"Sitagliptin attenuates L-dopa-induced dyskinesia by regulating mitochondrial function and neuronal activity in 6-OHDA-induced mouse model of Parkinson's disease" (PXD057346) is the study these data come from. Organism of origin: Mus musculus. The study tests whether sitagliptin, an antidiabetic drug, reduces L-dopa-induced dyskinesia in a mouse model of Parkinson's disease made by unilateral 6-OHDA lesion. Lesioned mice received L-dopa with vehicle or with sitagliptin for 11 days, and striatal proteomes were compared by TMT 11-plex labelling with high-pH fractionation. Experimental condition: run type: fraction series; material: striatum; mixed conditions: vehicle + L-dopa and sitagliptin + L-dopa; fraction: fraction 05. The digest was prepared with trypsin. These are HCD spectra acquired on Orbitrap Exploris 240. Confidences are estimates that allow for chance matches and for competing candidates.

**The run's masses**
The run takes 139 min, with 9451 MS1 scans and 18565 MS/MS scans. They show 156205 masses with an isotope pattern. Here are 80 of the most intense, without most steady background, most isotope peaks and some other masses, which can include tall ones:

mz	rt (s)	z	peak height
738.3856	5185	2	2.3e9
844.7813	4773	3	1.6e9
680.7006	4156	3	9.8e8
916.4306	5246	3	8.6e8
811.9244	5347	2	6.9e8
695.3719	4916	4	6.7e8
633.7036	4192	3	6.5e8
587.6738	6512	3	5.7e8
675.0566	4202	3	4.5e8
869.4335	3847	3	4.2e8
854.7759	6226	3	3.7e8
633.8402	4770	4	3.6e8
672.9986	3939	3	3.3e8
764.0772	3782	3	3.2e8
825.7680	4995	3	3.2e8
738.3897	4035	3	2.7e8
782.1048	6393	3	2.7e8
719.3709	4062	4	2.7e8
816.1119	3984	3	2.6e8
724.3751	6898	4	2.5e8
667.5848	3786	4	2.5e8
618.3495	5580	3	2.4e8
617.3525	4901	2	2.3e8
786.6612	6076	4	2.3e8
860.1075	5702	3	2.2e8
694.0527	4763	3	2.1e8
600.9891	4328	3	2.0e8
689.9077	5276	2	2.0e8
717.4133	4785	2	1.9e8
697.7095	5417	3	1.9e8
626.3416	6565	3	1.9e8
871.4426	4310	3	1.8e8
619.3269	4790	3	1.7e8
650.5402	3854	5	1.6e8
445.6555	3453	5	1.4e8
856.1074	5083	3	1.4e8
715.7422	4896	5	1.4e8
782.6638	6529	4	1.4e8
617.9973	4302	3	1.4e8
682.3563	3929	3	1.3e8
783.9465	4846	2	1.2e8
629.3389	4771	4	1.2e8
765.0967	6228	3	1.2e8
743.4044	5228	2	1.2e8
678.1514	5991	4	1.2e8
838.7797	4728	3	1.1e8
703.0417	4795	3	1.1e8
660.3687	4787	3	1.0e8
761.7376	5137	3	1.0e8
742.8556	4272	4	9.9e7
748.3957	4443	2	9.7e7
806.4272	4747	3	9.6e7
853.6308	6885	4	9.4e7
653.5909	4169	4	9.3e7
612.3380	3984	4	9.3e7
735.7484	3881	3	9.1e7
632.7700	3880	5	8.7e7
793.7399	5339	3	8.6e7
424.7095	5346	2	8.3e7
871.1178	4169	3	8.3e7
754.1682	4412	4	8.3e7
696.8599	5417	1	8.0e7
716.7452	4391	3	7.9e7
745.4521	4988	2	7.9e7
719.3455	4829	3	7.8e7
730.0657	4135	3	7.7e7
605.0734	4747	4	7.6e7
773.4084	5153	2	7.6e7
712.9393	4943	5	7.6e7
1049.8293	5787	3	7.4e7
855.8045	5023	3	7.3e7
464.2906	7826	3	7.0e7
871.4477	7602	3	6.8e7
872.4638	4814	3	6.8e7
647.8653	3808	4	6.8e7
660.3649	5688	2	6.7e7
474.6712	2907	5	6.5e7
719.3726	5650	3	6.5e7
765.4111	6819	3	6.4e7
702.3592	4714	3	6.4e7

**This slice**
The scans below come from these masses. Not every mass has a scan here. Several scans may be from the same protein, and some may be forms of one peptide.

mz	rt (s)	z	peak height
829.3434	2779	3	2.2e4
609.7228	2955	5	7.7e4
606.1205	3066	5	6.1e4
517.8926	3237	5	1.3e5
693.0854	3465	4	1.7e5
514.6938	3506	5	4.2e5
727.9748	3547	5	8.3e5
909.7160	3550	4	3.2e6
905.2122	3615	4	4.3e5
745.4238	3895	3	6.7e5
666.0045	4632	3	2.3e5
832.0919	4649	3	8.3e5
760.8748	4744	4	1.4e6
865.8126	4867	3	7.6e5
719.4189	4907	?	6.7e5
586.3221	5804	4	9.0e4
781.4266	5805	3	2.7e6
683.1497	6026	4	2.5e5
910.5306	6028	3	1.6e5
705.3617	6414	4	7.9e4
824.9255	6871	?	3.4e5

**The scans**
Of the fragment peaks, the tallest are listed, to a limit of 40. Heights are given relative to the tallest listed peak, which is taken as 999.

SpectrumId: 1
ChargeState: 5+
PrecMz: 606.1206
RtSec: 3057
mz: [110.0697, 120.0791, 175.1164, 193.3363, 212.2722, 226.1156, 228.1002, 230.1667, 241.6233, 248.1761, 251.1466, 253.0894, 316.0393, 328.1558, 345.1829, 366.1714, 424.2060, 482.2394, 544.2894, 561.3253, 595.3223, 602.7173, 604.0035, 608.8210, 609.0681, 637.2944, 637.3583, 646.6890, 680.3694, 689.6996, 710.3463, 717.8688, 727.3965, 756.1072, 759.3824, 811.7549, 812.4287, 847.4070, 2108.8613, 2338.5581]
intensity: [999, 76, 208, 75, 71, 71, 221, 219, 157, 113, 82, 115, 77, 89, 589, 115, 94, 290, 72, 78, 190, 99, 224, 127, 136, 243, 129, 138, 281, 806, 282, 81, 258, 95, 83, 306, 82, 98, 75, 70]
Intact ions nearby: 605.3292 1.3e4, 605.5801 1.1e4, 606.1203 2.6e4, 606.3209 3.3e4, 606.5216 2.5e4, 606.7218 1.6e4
Match: (tmt)-YEDIK(tmt)SK(tmt)EEQELHDIHS(-h2o)TR, 0.45 / (tmt)-YEDIK(tmt)SK(tmt)EEQELHDIHST(-h2o)R, 0.45
Protein: Neuronal membrane glycoprotein M6-a (Gpm6a, P35802)
Peak annotations for the leading candidate: 110.0697 H immonium, 175.1164 y1, 230.1667 tag ion, 241.6233 y4(2+), 251.1466 int LH, 253.0894 int HD, 328.1558 y3-17, 345.1829 y3, 366.1714 int LHD, 424.2060 y7(2+), 482.2394 y4, 595.3223 y5, 602.7173 p-17(5+), 604.0035 b9(3+), 637.2944 b3, 646.6890 b10(3+), 689.6996 b11(3+), 710.3463 y6, 727.3965 b12(3+), 847.4070 y7

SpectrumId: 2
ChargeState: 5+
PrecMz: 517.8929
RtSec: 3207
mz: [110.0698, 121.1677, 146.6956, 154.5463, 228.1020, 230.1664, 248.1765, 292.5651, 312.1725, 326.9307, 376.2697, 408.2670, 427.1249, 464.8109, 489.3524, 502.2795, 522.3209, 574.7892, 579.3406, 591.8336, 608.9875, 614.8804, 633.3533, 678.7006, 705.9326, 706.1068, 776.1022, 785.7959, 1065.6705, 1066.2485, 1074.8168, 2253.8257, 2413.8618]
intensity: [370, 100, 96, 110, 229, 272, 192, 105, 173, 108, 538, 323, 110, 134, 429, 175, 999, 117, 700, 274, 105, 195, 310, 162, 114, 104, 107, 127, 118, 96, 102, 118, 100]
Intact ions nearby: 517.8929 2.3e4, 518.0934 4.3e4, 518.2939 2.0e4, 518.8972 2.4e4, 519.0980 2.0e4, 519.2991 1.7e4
Match: (tmt)-DLK(tmt)LDNVM(ox)LDRDGHIK(tmt), 0.90
Protein: Protein kinase C delta type (Prkcd, P28867)
Peak annotations: 110.0698 H immonium, 230.1664 tag ion, 376.2697 y1, 408.2670 b3(2+), 464.8109 b4(2+), 489.3524 y2, 522.3209 b5(2+), 579.3406 b6(2+), 591.8336 y8(2+)

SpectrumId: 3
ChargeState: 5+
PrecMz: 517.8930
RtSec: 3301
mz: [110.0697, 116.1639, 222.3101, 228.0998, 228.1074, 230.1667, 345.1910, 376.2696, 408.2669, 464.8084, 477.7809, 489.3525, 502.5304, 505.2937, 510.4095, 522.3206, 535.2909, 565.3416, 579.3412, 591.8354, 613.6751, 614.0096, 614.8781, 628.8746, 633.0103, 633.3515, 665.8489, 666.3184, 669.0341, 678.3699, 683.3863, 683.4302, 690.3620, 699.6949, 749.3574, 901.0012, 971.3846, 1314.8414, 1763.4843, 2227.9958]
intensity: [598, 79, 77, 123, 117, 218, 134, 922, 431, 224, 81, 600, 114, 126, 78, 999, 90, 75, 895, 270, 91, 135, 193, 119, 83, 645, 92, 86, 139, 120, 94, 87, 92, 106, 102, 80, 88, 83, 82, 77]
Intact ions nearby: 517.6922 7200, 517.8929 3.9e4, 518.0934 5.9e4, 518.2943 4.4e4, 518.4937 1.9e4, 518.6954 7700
The same precursor as scan 2, but 2 min later. The peaks in common include that scan's b3(2+), b4(2+), b5(2+), b6(2+), y1, y2 and y8(2+).
Match: (tmt)-DLK(tmt)LDNVM(ox)LDRDGHIK(tmt), 0.99
Protein: Protein kinase C delta type (Prkcd, P28867)
Peak annotations: 110.0697 H immonium, 230.1667 tag ion, 345.1910 b1, 376.2696 y1, 408.2669 b3(2+), 464.8084 b4(2+), 477.7809 y6(2+), 489.3525 y2, 522.3206 b5(2+), 535.2909 y7(2+), 579.3412 b6(2+), 591.8354 y8(2+), 628.8746 b7(2+), 683.4302 y4, 699.6949 b14(3+)

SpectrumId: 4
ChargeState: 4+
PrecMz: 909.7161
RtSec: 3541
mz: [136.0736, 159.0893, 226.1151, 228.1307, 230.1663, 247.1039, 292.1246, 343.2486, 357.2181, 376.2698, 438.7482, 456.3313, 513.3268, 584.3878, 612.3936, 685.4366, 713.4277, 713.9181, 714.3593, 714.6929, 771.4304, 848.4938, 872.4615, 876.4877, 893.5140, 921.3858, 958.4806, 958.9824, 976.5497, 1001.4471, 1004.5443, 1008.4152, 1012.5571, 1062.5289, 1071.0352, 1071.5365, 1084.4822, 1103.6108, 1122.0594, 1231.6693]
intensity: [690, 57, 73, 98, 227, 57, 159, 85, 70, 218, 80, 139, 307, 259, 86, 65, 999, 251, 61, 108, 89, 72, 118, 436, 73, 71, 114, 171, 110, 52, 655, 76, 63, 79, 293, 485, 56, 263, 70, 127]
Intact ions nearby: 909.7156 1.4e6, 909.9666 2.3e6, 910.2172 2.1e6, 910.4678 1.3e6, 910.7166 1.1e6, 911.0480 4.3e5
Match: (tmt)-ILQEYQVQYTPQGDSDDGK(tmt)GNQTVHK(tmt), 0.90 / (tmt)-ILQEYQVQYTPQGDSDDGK(tmt)GNTQVHK(tmt), 0.05
Protein: Glutaminase kidney isoform, mitochondrial (Gls, D3Z7P3)
Peak annotations for the leading candidate: 136.0736 Y immonium, 226.1151 int PQ, 228.1307 int QV, 230.1663 tag ion, 292.1246 int YQ, 343.2486 b1, 376.2698 y1, 456.3313 b2, 513.3268 y2, 584.3878 b3, 612.3936 y3, 685.4366 a4, 713.4277 b4, 713.9181 y9(2+), 714.3593 y16(3+), 714.6929 y16(3+) 13C, 771.4304 y10(2+), 848.4938 a5, 872.4615 y12(2+), 876.4877 b5, 958.4806 y14(2+), 958.9824 y14(2+) 13C, 976.5497 a6, 1004.5443 b6, 1012.5571 y7, 1062.5289 y16-17(2+), 1071.0352 y16(2+), 1071.5365 y16(2+) 13C, 1103.6108 b7, 1231.6693 b8

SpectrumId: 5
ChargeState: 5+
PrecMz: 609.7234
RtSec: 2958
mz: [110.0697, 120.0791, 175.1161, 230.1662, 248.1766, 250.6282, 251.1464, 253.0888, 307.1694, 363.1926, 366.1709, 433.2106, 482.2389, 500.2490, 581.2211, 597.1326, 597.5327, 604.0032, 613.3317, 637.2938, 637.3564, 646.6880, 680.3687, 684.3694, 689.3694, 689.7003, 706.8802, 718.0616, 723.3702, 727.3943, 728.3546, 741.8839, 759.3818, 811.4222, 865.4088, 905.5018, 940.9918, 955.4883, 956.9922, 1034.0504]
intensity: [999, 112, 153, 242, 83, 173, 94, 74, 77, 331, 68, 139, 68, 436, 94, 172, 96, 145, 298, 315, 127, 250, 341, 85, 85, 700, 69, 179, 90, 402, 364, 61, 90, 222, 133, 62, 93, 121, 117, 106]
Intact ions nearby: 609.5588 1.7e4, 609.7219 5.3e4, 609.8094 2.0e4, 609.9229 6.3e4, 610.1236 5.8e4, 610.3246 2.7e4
Match: (tmt)-YEDIK(tmt)SK(tmt)EEQELHDIHSTR, 0.99
Protein: Neuronal membrane glycoprotein M6-a (Gpm6a, P35802)
Peak annotations: 110.0697 H immonium, 175.1161 y1, 230.1662 tag ion, 250.6282 y4(2+), 251.1464 int LH, 253.0888 int HD, 307.1694 y5(2+), 363.1926 y3, 366.1709 int LHD, 433.2106 y7(2+), 482.2389 y4-18, 500.2490 y4, 604.0032 b9(3+), 613.3317 y5, 637.2938 b3, 646.6880 b10(3+), 689.7003 b11(3+), 727.3943 b12(3+), 728.3546 y6, 811.4222 b14(3+), 865.4088 y7, 905.5018 b9(2+), 1034.0504 b11(2+)

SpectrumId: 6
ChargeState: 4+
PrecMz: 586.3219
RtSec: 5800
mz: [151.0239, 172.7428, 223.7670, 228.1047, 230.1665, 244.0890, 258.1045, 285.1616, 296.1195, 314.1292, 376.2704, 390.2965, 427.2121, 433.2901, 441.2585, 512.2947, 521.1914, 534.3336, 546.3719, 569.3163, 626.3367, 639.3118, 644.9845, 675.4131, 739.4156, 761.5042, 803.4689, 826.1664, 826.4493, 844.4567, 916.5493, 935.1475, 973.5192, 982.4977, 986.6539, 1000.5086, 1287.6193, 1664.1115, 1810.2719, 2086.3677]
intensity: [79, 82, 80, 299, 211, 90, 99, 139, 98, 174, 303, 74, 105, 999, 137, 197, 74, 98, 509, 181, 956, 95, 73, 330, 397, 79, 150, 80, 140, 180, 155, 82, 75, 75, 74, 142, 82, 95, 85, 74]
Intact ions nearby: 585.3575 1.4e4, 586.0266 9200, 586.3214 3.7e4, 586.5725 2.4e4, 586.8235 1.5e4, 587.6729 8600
Match: (tmt)-GPGAGGLSSSPSEILQELGK(tmt), 0.99
Protein: Glutaminase kidney isoform, mitochondrial (Gls, D3Z7P3)
Peak annotations: 230.1665 tag ion, 258.1045 int QE, 296.1195 int PSE-18, 314.1292 int PSE, 376.2704 y1, 427.2121 int PSEI, 433.2901 y2, 441.2585 b3, 512.2947 b4, 546.3719 y3, 569.3163 b5, 626.3367 b6, 675.4131 y4, 739.4156 b7, 803.4689 y5, 826.4493 b8, 916.5493 y6, 982.4977 b10-18, 1000.5086 b10

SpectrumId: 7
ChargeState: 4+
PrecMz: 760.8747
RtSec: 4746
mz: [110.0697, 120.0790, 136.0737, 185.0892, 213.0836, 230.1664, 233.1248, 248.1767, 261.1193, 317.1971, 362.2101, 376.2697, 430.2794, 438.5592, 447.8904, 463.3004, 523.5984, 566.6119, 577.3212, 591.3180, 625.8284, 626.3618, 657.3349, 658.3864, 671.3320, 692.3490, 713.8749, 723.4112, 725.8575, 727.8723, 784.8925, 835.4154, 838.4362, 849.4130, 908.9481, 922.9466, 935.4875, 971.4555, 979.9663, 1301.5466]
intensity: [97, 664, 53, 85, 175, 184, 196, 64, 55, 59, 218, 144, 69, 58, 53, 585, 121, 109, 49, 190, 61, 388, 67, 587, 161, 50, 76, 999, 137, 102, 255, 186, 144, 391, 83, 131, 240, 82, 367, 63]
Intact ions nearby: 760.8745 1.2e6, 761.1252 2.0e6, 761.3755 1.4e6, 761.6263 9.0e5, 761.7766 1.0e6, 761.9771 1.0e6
Match: (tmt)-SLLDTREHC(cam)LNEFNFPDPYSK(tmt), 0.99
Protein: 4'-phosphopantetheine phosphatase (Pank4, Q80YV4)
Peak annotations: 110.0697 H immonium, 120.0790 F immonium, 136.0737 Y immonium, 185.0892 int PD-28, 213.0836 int PD, 230.1664 tag ion, 233.1248 int PY-28, 261.1193 int PY, 317.1971 b1, 362.2101 y4(2+), 376.2697 y1, 430.2794 b2, 447.8904 b9(3+), 463.3004 y2, 523.5984 b11(3+), 566.6119 b12(3+), 591.3180 b8(2+), 626.3618 y3, 658.3864 b4, 671.3320 b9(2+), 723.4112 y4, 727.8723 b10(2+), 784.8925 b11(2+), 838.4362 y5, 849.4130 b12(2+), 922.9466 b13(2+), 935.4875 y6, 971.4555 b14-17(2+), 979.9663 b14(2+)

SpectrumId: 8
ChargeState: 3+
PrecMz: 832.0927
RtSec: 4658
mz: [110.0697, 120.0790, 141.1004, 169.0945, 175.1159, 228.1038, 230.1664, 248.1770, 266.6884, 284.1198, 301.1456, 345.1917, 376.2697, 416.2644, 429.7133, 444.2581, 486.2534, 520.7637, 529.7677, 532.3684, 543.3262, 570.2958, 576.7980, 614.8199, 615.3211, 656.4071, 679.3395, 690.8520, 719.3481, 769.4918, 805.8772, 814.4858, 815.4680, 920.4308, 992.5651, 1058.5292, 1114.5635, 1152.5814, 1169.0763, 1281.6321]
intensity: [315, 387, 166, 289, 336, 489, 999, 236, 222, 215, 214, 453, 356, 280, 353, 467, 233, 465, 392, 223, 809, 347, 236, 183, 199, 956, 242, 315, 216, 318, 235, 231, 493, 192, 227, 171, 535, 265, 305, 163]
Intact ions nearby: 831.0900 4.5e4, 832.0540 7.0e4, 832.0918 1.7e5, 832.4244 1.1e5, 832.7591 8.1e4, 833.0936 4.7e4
Match: (tmt)-DVVLIDDDVEC(cam)TMVEK(tmt)R, 0.99
Protein: Protein kinase C delta type (Prkcd, P28867)
Peak annotations: 175.1159 y1, 230.1664 tag ion, 266.6884 y2(2+), 345.1917 b1, 416.2644 a2, 444.2581 b2, 532.3684 y2, 543.3262 b3, 576.7980 y7(2+), 656.4071 b4, 690.8520 y9(2+), 769.4918 b5, 805.8772 y11(2+), 992.5651 y6, 1114.5635 b8, 1152.5814 y7, 1281.6321 y8

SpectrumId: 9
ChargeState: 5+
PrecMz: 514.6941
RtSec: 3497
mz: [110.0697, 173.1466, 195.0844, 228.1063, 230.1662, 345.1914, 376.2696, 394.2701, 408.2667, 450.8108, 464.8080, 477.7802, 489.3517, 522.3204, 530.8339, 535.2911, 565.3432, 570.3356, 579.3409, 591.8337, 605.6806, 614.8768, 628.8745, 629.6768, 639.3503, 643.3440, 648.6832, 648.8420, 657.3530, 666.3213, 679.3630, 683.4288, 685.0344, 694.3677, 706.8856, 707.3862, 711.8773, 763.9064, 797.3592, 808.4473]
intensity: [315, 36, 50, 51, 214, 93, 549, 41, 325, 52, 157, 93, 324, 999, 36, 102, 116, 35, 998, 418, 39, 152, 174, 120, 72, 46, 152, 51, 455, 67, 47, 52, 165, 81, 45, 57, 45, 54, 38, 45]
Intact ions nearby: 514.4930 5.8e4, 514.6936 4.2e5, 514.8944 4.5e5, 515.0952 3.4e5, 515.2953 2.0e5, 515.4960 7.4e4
Relative to scan 2, this peptide measures about 15.99 Da lighter. The peaks in common include that scan's b3(2+), b4(2+), b5(2+), b6(2+), y1, y2 and y8(2+).
Match: (tmt)-DLK(tmt)LDNVMLDRDGHIK(tmt), 0.99
Protein: Protein kinase C delta type (Prkcd, P28867)
Peak annotations: 110.0697 H immonium, 195.0844 int GH, 230.1662 tag ion, 345.1914 b1, 376.2696 y1, 408.2667 b3(2+), 464.8080 b4(2+), 477.7802 y6(2+), 489.3517 y2, 522.3204 b5(2+), 535.2911 y7(2+), 570.3356 b6-18(2+), 579.3409 b6(2+), 591.8337 y8(2+), 628.8745 b7(2+), 629.6768 b12(3+), 648.6832 b13(3+), 648.8420 y9-17(2+), 657.3530 y9(2+), 683.4288 y4, 694.3677 b14(3+), 706.8856 y10(2+), 707.3862 y10(2+) 13C, 763.9064 y11(2+), 808.4473 b10(2+)

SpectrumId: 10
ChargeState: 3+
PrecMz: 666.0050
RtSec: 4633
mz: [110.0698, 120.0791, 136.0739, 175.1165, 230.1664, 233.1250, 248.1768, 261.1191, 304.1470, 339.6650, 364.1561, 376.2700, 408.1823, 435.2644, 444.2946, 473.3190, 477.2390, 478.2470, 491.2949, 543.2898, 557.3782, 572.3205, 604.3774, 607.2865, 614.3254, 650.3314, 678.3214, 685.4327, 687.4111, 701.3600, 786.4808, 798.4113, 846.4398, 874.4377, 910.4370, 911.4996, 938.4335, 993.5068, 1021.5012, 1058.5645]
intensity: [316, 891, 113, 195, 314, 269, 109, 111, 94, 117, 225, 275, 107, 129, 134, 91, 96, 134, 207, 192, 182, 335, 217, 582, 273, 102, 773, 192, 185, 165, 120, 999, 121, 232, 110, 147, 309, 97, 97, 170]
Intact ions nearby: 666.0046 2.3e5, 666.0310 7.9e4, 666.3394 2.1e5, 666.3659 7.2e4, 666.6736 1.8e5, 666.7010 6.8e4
Match: (tmt)-TM(ox)EAPYFLPEHIFR, 0.99
Protein: Protein EFR3 homolog A (Efr3a, Q8BG67)
Peak annotations: 110.0698 H immonium, 120.0791 F immonium, 136.0739 Y immonium, 175.1165 y1, 230.1664 tag ion, 233.1250 int PY-28, 261.1191 int PY, 364.1561 int PEH, 408.1823 int PYF, 435.2644 y3, 477.2390 int LPEH, 478.2470 b2, 543.2898 b3-64, 572.3205 y4, 607.2865 b3, 614.3254 b4-64, 650.3314 a4, 678.3214 b4, 701.3600 y5, 798.4113 y6, 874.4377 b6-64, 910.4370 a6, 911.4996 y7, 938.4335 b6, 1021.5012 b7-64, 1058.5645 y8

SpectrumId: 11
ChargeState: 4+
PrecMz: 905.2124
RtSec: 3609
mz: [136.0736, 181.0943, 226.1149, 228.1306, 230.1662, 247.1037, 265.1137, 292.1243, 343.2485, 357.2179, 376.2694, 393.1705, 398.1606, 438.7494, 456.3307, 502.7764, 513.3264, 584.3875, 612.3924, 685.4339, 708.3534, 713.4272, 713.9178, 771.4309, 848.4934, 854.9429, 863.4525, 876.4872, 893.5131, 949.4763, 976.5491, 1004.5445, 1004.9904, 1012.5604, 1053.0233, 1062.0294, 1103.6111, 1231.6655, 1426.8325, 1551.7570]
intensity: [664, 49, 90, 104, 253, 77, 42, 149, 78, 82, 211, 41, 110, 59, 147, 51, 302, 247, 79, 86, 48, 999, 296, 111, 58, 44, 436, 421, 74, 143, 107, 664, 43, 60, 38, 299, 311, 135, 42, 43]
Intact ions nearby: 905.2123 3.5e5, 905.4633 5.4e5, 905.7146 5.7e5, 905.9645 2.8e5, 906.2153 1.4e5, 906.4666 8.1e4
Match: (tmt)-ILQEYQVQYTPQGDS(-h2o)DDGK(tmt)GNQTVHK(tmt), 0.50 / (tmt)-ILQEYQVQYTPQGDSD(-h2o)DGK(tmt)GNQTVHK(tmt), 0.25
Protein: Glutaminase kidney isoform, mitochondrial (Gls, D3Z7P3), if the peptide is right
Peak annotations for the leading candidate: 136.0736 Y immonium, 226.1149 int PQ, 228.1306 int QV, 230.1662 tag ion, 247.1037 int YT-18, 265.1137 int YT, 292.1243 int YQ, 343.2485 b1, 376.2694 y1, 393.1705 int QYT, 398.1606 int PQGD, 456.3307 b2, 513.3264 y2, 584.3875 b3, 612.3924 y3, 685.4339 a4, 708.3534 y16(3+), 713.4272 b4, 713.9178 y9(2+), 771.4309 y10(2+), 848.4934 a5, 854.9429 y12-17(2+), 863.4525 y12(2+), 876.4872 b5, 949.4763 y14(2+), 976.5491 a6, 1004.5445 b6, 1004.9904 y15-17(2+), 1012.5604 y7, 1053.0233 y16-18(2+), 1062.0294 y16(2+), 1103.6111 b7, 1231.6655 b8, 1426.8325 y9

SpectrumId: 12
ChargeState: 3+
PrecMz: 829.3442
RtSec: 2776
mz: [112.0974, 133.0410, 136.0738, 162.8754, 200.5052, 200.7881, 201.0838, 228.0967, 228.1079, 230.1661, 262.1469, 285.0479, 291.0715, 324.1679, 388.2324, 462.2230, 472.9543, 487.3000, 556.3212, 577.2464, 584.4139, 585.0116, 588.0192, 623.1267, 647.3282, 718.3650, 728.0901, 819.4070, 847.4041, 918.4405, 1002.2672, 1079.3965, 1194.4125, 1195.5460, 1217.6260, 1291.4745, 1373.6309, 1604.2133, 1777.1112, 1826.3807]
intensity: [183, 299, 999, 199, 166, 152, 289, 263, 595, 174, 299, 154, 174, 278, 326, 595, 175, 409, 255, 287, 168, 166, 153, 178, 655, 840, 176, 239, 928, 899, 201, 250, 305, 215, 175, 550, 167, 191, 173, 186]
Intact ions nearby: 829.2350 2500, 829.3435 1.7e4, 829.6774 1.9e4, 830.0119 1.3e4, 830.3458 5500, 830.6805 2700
Match: (tmt)-ASVC(cam)AEAYNPDEEEDDAESR, 0.99
Protein: cAMP-dependent protein kinase type II-beta regulatory subunit (Prkar2b, P31324)
Peak annotations: 133.0410 C(cam) immonium, 136.0738 Y immonium, 201.0838 int AE, 230.1661 tag ion, 262.1469 y2, 388.2324 b2, 462.2230 y4, 487.3000 b3, 577.2464 y5, 647.3282 b4, 718.3650 b5, 819.4070 a6, 847.4041 b6, 918.4405 b7, 1079.3965 y9, 1194.4125 y10, 1195.5460 b9, 1291.4745 y11

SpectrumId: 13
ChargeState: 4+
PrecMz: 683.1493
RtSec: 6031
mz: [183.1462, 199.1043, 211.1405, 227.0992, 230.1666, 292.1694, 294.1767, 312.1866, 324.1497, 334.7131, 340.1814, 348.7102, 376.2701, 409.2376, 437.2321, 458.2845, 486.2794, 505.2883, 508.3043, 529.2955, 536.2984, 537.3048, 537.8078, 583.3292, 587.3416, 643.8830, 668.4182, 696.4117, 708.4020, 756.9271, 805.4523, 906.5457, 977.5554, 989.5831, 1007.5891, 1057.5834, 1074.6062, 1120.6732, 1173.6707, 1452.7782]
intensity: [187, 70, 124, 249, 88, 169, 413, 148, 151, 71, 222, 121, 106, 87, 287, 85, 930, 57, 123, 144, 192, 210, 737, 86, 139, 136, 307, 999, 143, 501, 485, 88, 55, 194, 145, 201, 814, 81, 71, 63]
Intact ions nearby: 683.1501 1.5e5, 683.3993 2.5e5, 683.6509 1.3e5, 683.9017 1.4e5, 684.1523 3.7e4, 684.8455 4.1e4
Match: (tmt)-AGQPLPLTLPPELVPPSFRGGK(tmt), 0.99
Protein: Intersectin-2 (Itsn2, Q9Z0R6)
Peak annotations: 183.1462 int PL-28, 199.1043 int PE-28, 211.1405 int PL, 227.0992 int PE, 230.1666 tag ion, 294.1767 y6(3+), 312.1866 int PLT, 324.1497 int PPE, 340.1814 int PEL, 376.2701 y1, 409.2376 int TLPP, 437.2321 int LPPE, 458.2845 a3, 486.2794 b3, 529.2955 y8-17(2+), 536.2984 int PPELV, 537.3048 y13(3+), 537.8078 y8(2+), 583.3292 b4, 587.3416 y9(2+), 643.8830 y10(2+), 668.4182 a5, 696.4117 b5, 708.4020 y11(2+), 756.9271 y12(2+), 805.4523 y13(2+), 906.5457 b7, 977.5554 y7, 989.5831 b8-18, 1007.5891 b8, 1057.5834 y8-17, 1074.6062 y8, 1120.6732 b9, 1173.6707 y9

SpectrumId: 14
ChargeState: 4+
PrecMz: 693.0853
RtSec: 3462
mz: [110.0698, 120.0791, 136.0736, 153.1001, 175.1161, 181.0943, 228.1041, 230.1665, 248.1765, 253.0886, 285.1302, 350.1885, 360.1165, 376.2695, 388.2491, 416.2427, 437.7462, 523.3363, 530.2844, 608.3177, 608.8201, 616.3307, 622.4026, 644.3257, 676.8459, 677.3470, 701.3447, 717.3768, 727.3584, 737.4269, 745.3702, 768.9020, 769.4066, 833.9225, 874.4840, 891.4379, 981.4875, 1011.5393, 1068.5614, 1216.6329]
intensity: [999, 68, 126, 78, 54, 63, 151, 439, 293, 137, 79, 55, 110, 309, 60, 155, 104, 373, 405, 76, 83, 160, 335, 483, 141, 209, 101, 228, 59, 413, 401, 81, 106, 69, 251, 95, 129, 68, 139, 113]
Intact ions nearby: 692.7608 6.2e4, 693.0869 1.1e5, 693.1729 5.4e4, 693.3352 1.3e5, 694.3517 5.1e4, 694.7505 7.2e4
Match: (tmt)-WNNTPM(ox)DEALHFGHHDVFK(tmt), 0.99
Protein: Glutaminase kidney isoform, mitochondrial (Gls, D3Z7P3)
Peak annotations: 110.0698 H immonium, 120.0791 F immonium, 230.1665 tag ion, 253.0886 int HD, 285.1302 int HF, 360.1165 int PM(ox)D, 376.2695 y1, 388.2491 a1, 416.2427 b1, 437.7462 y5(2+), 523.3363 y2, 530.2844 b2, 608.3177 y8(2+), 608.8201 y8(2+) 13C, 616.3307 a3, 622.4026 y3, 644.3257 b3, 676.8459 y9(2+), 677.3470 y9(2+) 13C, 717.3768 a4, 727.3584 b4-18, 737.4269 y4, 745.3702 b4, 768.9020 y11(2+), 769.4066 y11(2+) 13C, 874.4840 y5, 1011.5393 y6, 1068.5614 y7

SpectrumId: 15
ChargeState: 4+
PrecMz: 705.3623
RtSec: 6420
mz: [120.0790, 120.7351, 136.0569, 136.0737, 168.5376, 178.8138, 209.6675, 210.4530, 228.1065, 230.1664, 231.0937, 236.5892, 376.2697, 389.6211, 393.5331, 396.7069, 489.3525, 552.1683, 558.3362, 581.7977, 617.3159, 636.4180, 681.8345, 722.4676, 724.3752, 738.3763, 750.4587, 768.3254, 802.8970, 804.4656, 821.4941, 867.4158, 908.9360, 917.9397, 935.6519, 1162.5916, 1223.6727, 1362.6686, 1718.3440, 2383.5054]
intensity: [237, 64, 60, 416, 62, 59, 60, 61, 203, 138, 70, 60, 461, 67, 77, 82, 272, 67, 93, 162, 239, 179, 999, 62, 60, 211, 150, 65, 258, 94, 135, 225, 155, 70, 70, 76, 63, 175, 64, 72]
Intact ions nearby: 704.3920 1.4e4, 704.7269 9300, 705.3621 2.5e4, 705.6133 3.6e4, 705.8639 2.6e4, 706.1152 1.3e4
Match: (tmt)-RYQDQLEAEIEETYANFIK(tmt), 0.99
Protein: Atlastin-2 (Atl2, Q6PA06)
Peak annotations: 120.0790 F immonium, 136.0737 Y immonium, 230.1664 tag ion, 231.0937 int ET, 376.2697 y1, 396.7069 b4(2+), 489.3525 y2, 581.7977 b7(2+), 617.3159 b8(2+), 636.4180 y3, 681.8345 b9(2+), 738.3763 b10(2+), 750.4587 y4, 802.8970 b11(2+), 804.4656 y5-17, 821.4941 y5, 867.4158 b12(2+), 908.9360 b13-18(2+), 917.9397 b13(2+), 1162.5916 b7, 1362.6686 b9

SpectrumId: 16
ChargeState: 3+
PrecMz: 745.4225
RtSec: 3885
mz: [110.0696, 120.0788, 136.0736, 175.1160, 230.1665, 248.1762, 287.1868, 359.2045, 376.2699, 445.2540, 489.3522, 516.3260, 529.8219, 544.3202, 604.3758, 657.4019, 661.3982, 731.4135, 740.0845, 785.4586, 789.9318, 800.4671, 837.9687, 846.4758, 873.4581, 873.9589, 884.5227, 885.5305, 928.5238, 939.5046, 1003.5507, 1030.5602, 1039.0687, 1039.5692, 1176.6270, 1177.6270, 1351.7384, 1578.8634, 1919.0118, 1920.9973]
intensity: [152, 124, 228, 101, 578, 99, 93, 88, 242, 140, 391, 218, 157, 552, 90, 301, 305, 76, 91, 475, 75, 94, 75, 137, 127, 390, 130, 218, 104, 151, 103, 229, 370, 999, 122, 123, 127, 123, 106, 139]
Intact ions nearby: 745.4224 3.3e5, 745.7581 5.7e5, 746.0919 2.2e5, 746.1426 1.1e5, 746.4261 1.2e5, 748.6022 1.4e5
Match: (tmt)-GTGVIQVYEIQRGDLK(tmt), 0.99
Protein: Dynein axonemal assembly factor 10 (Dnaaf10, Q8BGF3)
Peak annotations: 136.0736 Y immonium, 230.1665 tag ion, 287.1868 b1, 376.2699 y1, 445.2540 b3, 489.3522 y2, 516.3260 a4, 529.8219 y7(2+), 544.3202 b4, 604.3758 y3, 657.4019 b5, 661.3982 y4, 785.4586 b6, 800.4671 y5-17, 873.4581 b14(2+), 884.5227 b7, 928.5238 y6-17, 1030.5602 b8-17, 1176.6270 b9, 1177.6270 b9 13C

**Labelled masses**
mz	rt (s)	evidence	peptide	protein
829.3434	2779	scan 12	(tmt)-ASVC(cam)AEAYNPDEEEDDAESR	Prkar2b
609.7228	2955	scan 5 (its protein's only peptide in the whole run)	(tmt)-YEDIK(tmt)SK(tmt)EEQELHDIHSTR	Gpm6a (rests on one peptide)
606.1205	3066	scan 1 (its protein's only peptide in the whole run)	(tmt)-YEDIK(tmt)SK(tmt)EEQELHDIHS(-h2o)TR (site uncertain)	Gpm6a (rests on one peptide)
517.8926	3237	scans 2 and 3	(tmt)-DLK(tmt)LDNVM(ox)LDRDGHIK(tmt)	Prkcd
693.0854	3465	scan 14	(tmt)-WNNTPM(ox)DEALHFGHHDVFK(tmt)	Gls
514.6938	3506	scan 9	(tmt)-DLK(tmt)LDNVMLDRDGHIK(tmt)	Prkcd
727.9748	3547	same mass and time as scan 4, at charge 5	(tmt)-ILQEYQVQYTPQGDSDDGK(tmt)GNQTVHK(tmt)	Gls
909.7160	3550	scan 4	(tmt)-ILQEYQVQYTPQGDSDDGK(tmt)GNQTVHK(tmt)	Gls
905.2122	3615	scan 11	(tmt)-ILQEYQVQYTPQGDS(-h2o)DDGK(tmt)GNQTVHK(tmt) (only a guess)	Gls, if the peptide is right
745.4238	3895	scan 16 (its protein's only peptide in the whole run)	(tmt)-GTGVIQVYEIQRGDLK(tmt)	Dnaaf10 (rests on one peptide)
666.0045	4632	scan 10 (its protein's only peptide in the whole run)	(tmt)-TM(ox)EAPYFLPEHIFR	Efr3a (rests on one peptide)
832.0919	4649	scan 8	(tmt)-DVVLIDDDVEC(cam)TMVEK(tmt)R	Prkcd
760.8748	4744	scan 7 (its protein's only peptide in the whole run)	(tmt)-SLLDTREHC(cam)LNEFNFPDPYSK(tmt)	Pank4 (rests on one peptide)
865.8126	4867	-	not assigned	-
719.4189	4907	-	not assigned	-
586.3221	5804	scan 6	(tmt)-GPGAGGLSSSPSEILQELGK(tmt)	Gls
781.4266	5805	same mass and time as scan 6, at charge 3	(tmt)-GPGAGGLSSSPSEILQELGK(tmt)	Gls
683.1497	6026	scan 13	(tmt)-AGQPLPLTLPPELVPPSFRGGK(tmt)	Itsn2
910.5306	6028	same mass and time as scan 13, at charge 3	(tmt)-AGQPLPLTLPPELVPPSFRGGK(tmt)	Itsn2
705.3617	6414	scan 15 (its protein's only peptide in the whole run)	(tmt)-RYQDQLEAEIEETYANFIK(tmt)	Atl2 (rests on one peptide)
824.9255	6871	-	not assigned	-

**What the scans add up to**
- Scans 2, 3, 8 and 9: 2 peptides of Protein kinase C delta type (Prkcd, P28867). These scans cover residues 381-397 and 471-486 of its 674 residues.
- Scans 4, 6 and 14: 3 peptides of Glutaminase kidney isoform, mitochondrial (Gls, D3Z7P3). These scans cover residues 66-85 and 624-668 of its 674 residues. Scan 11 may belong here too.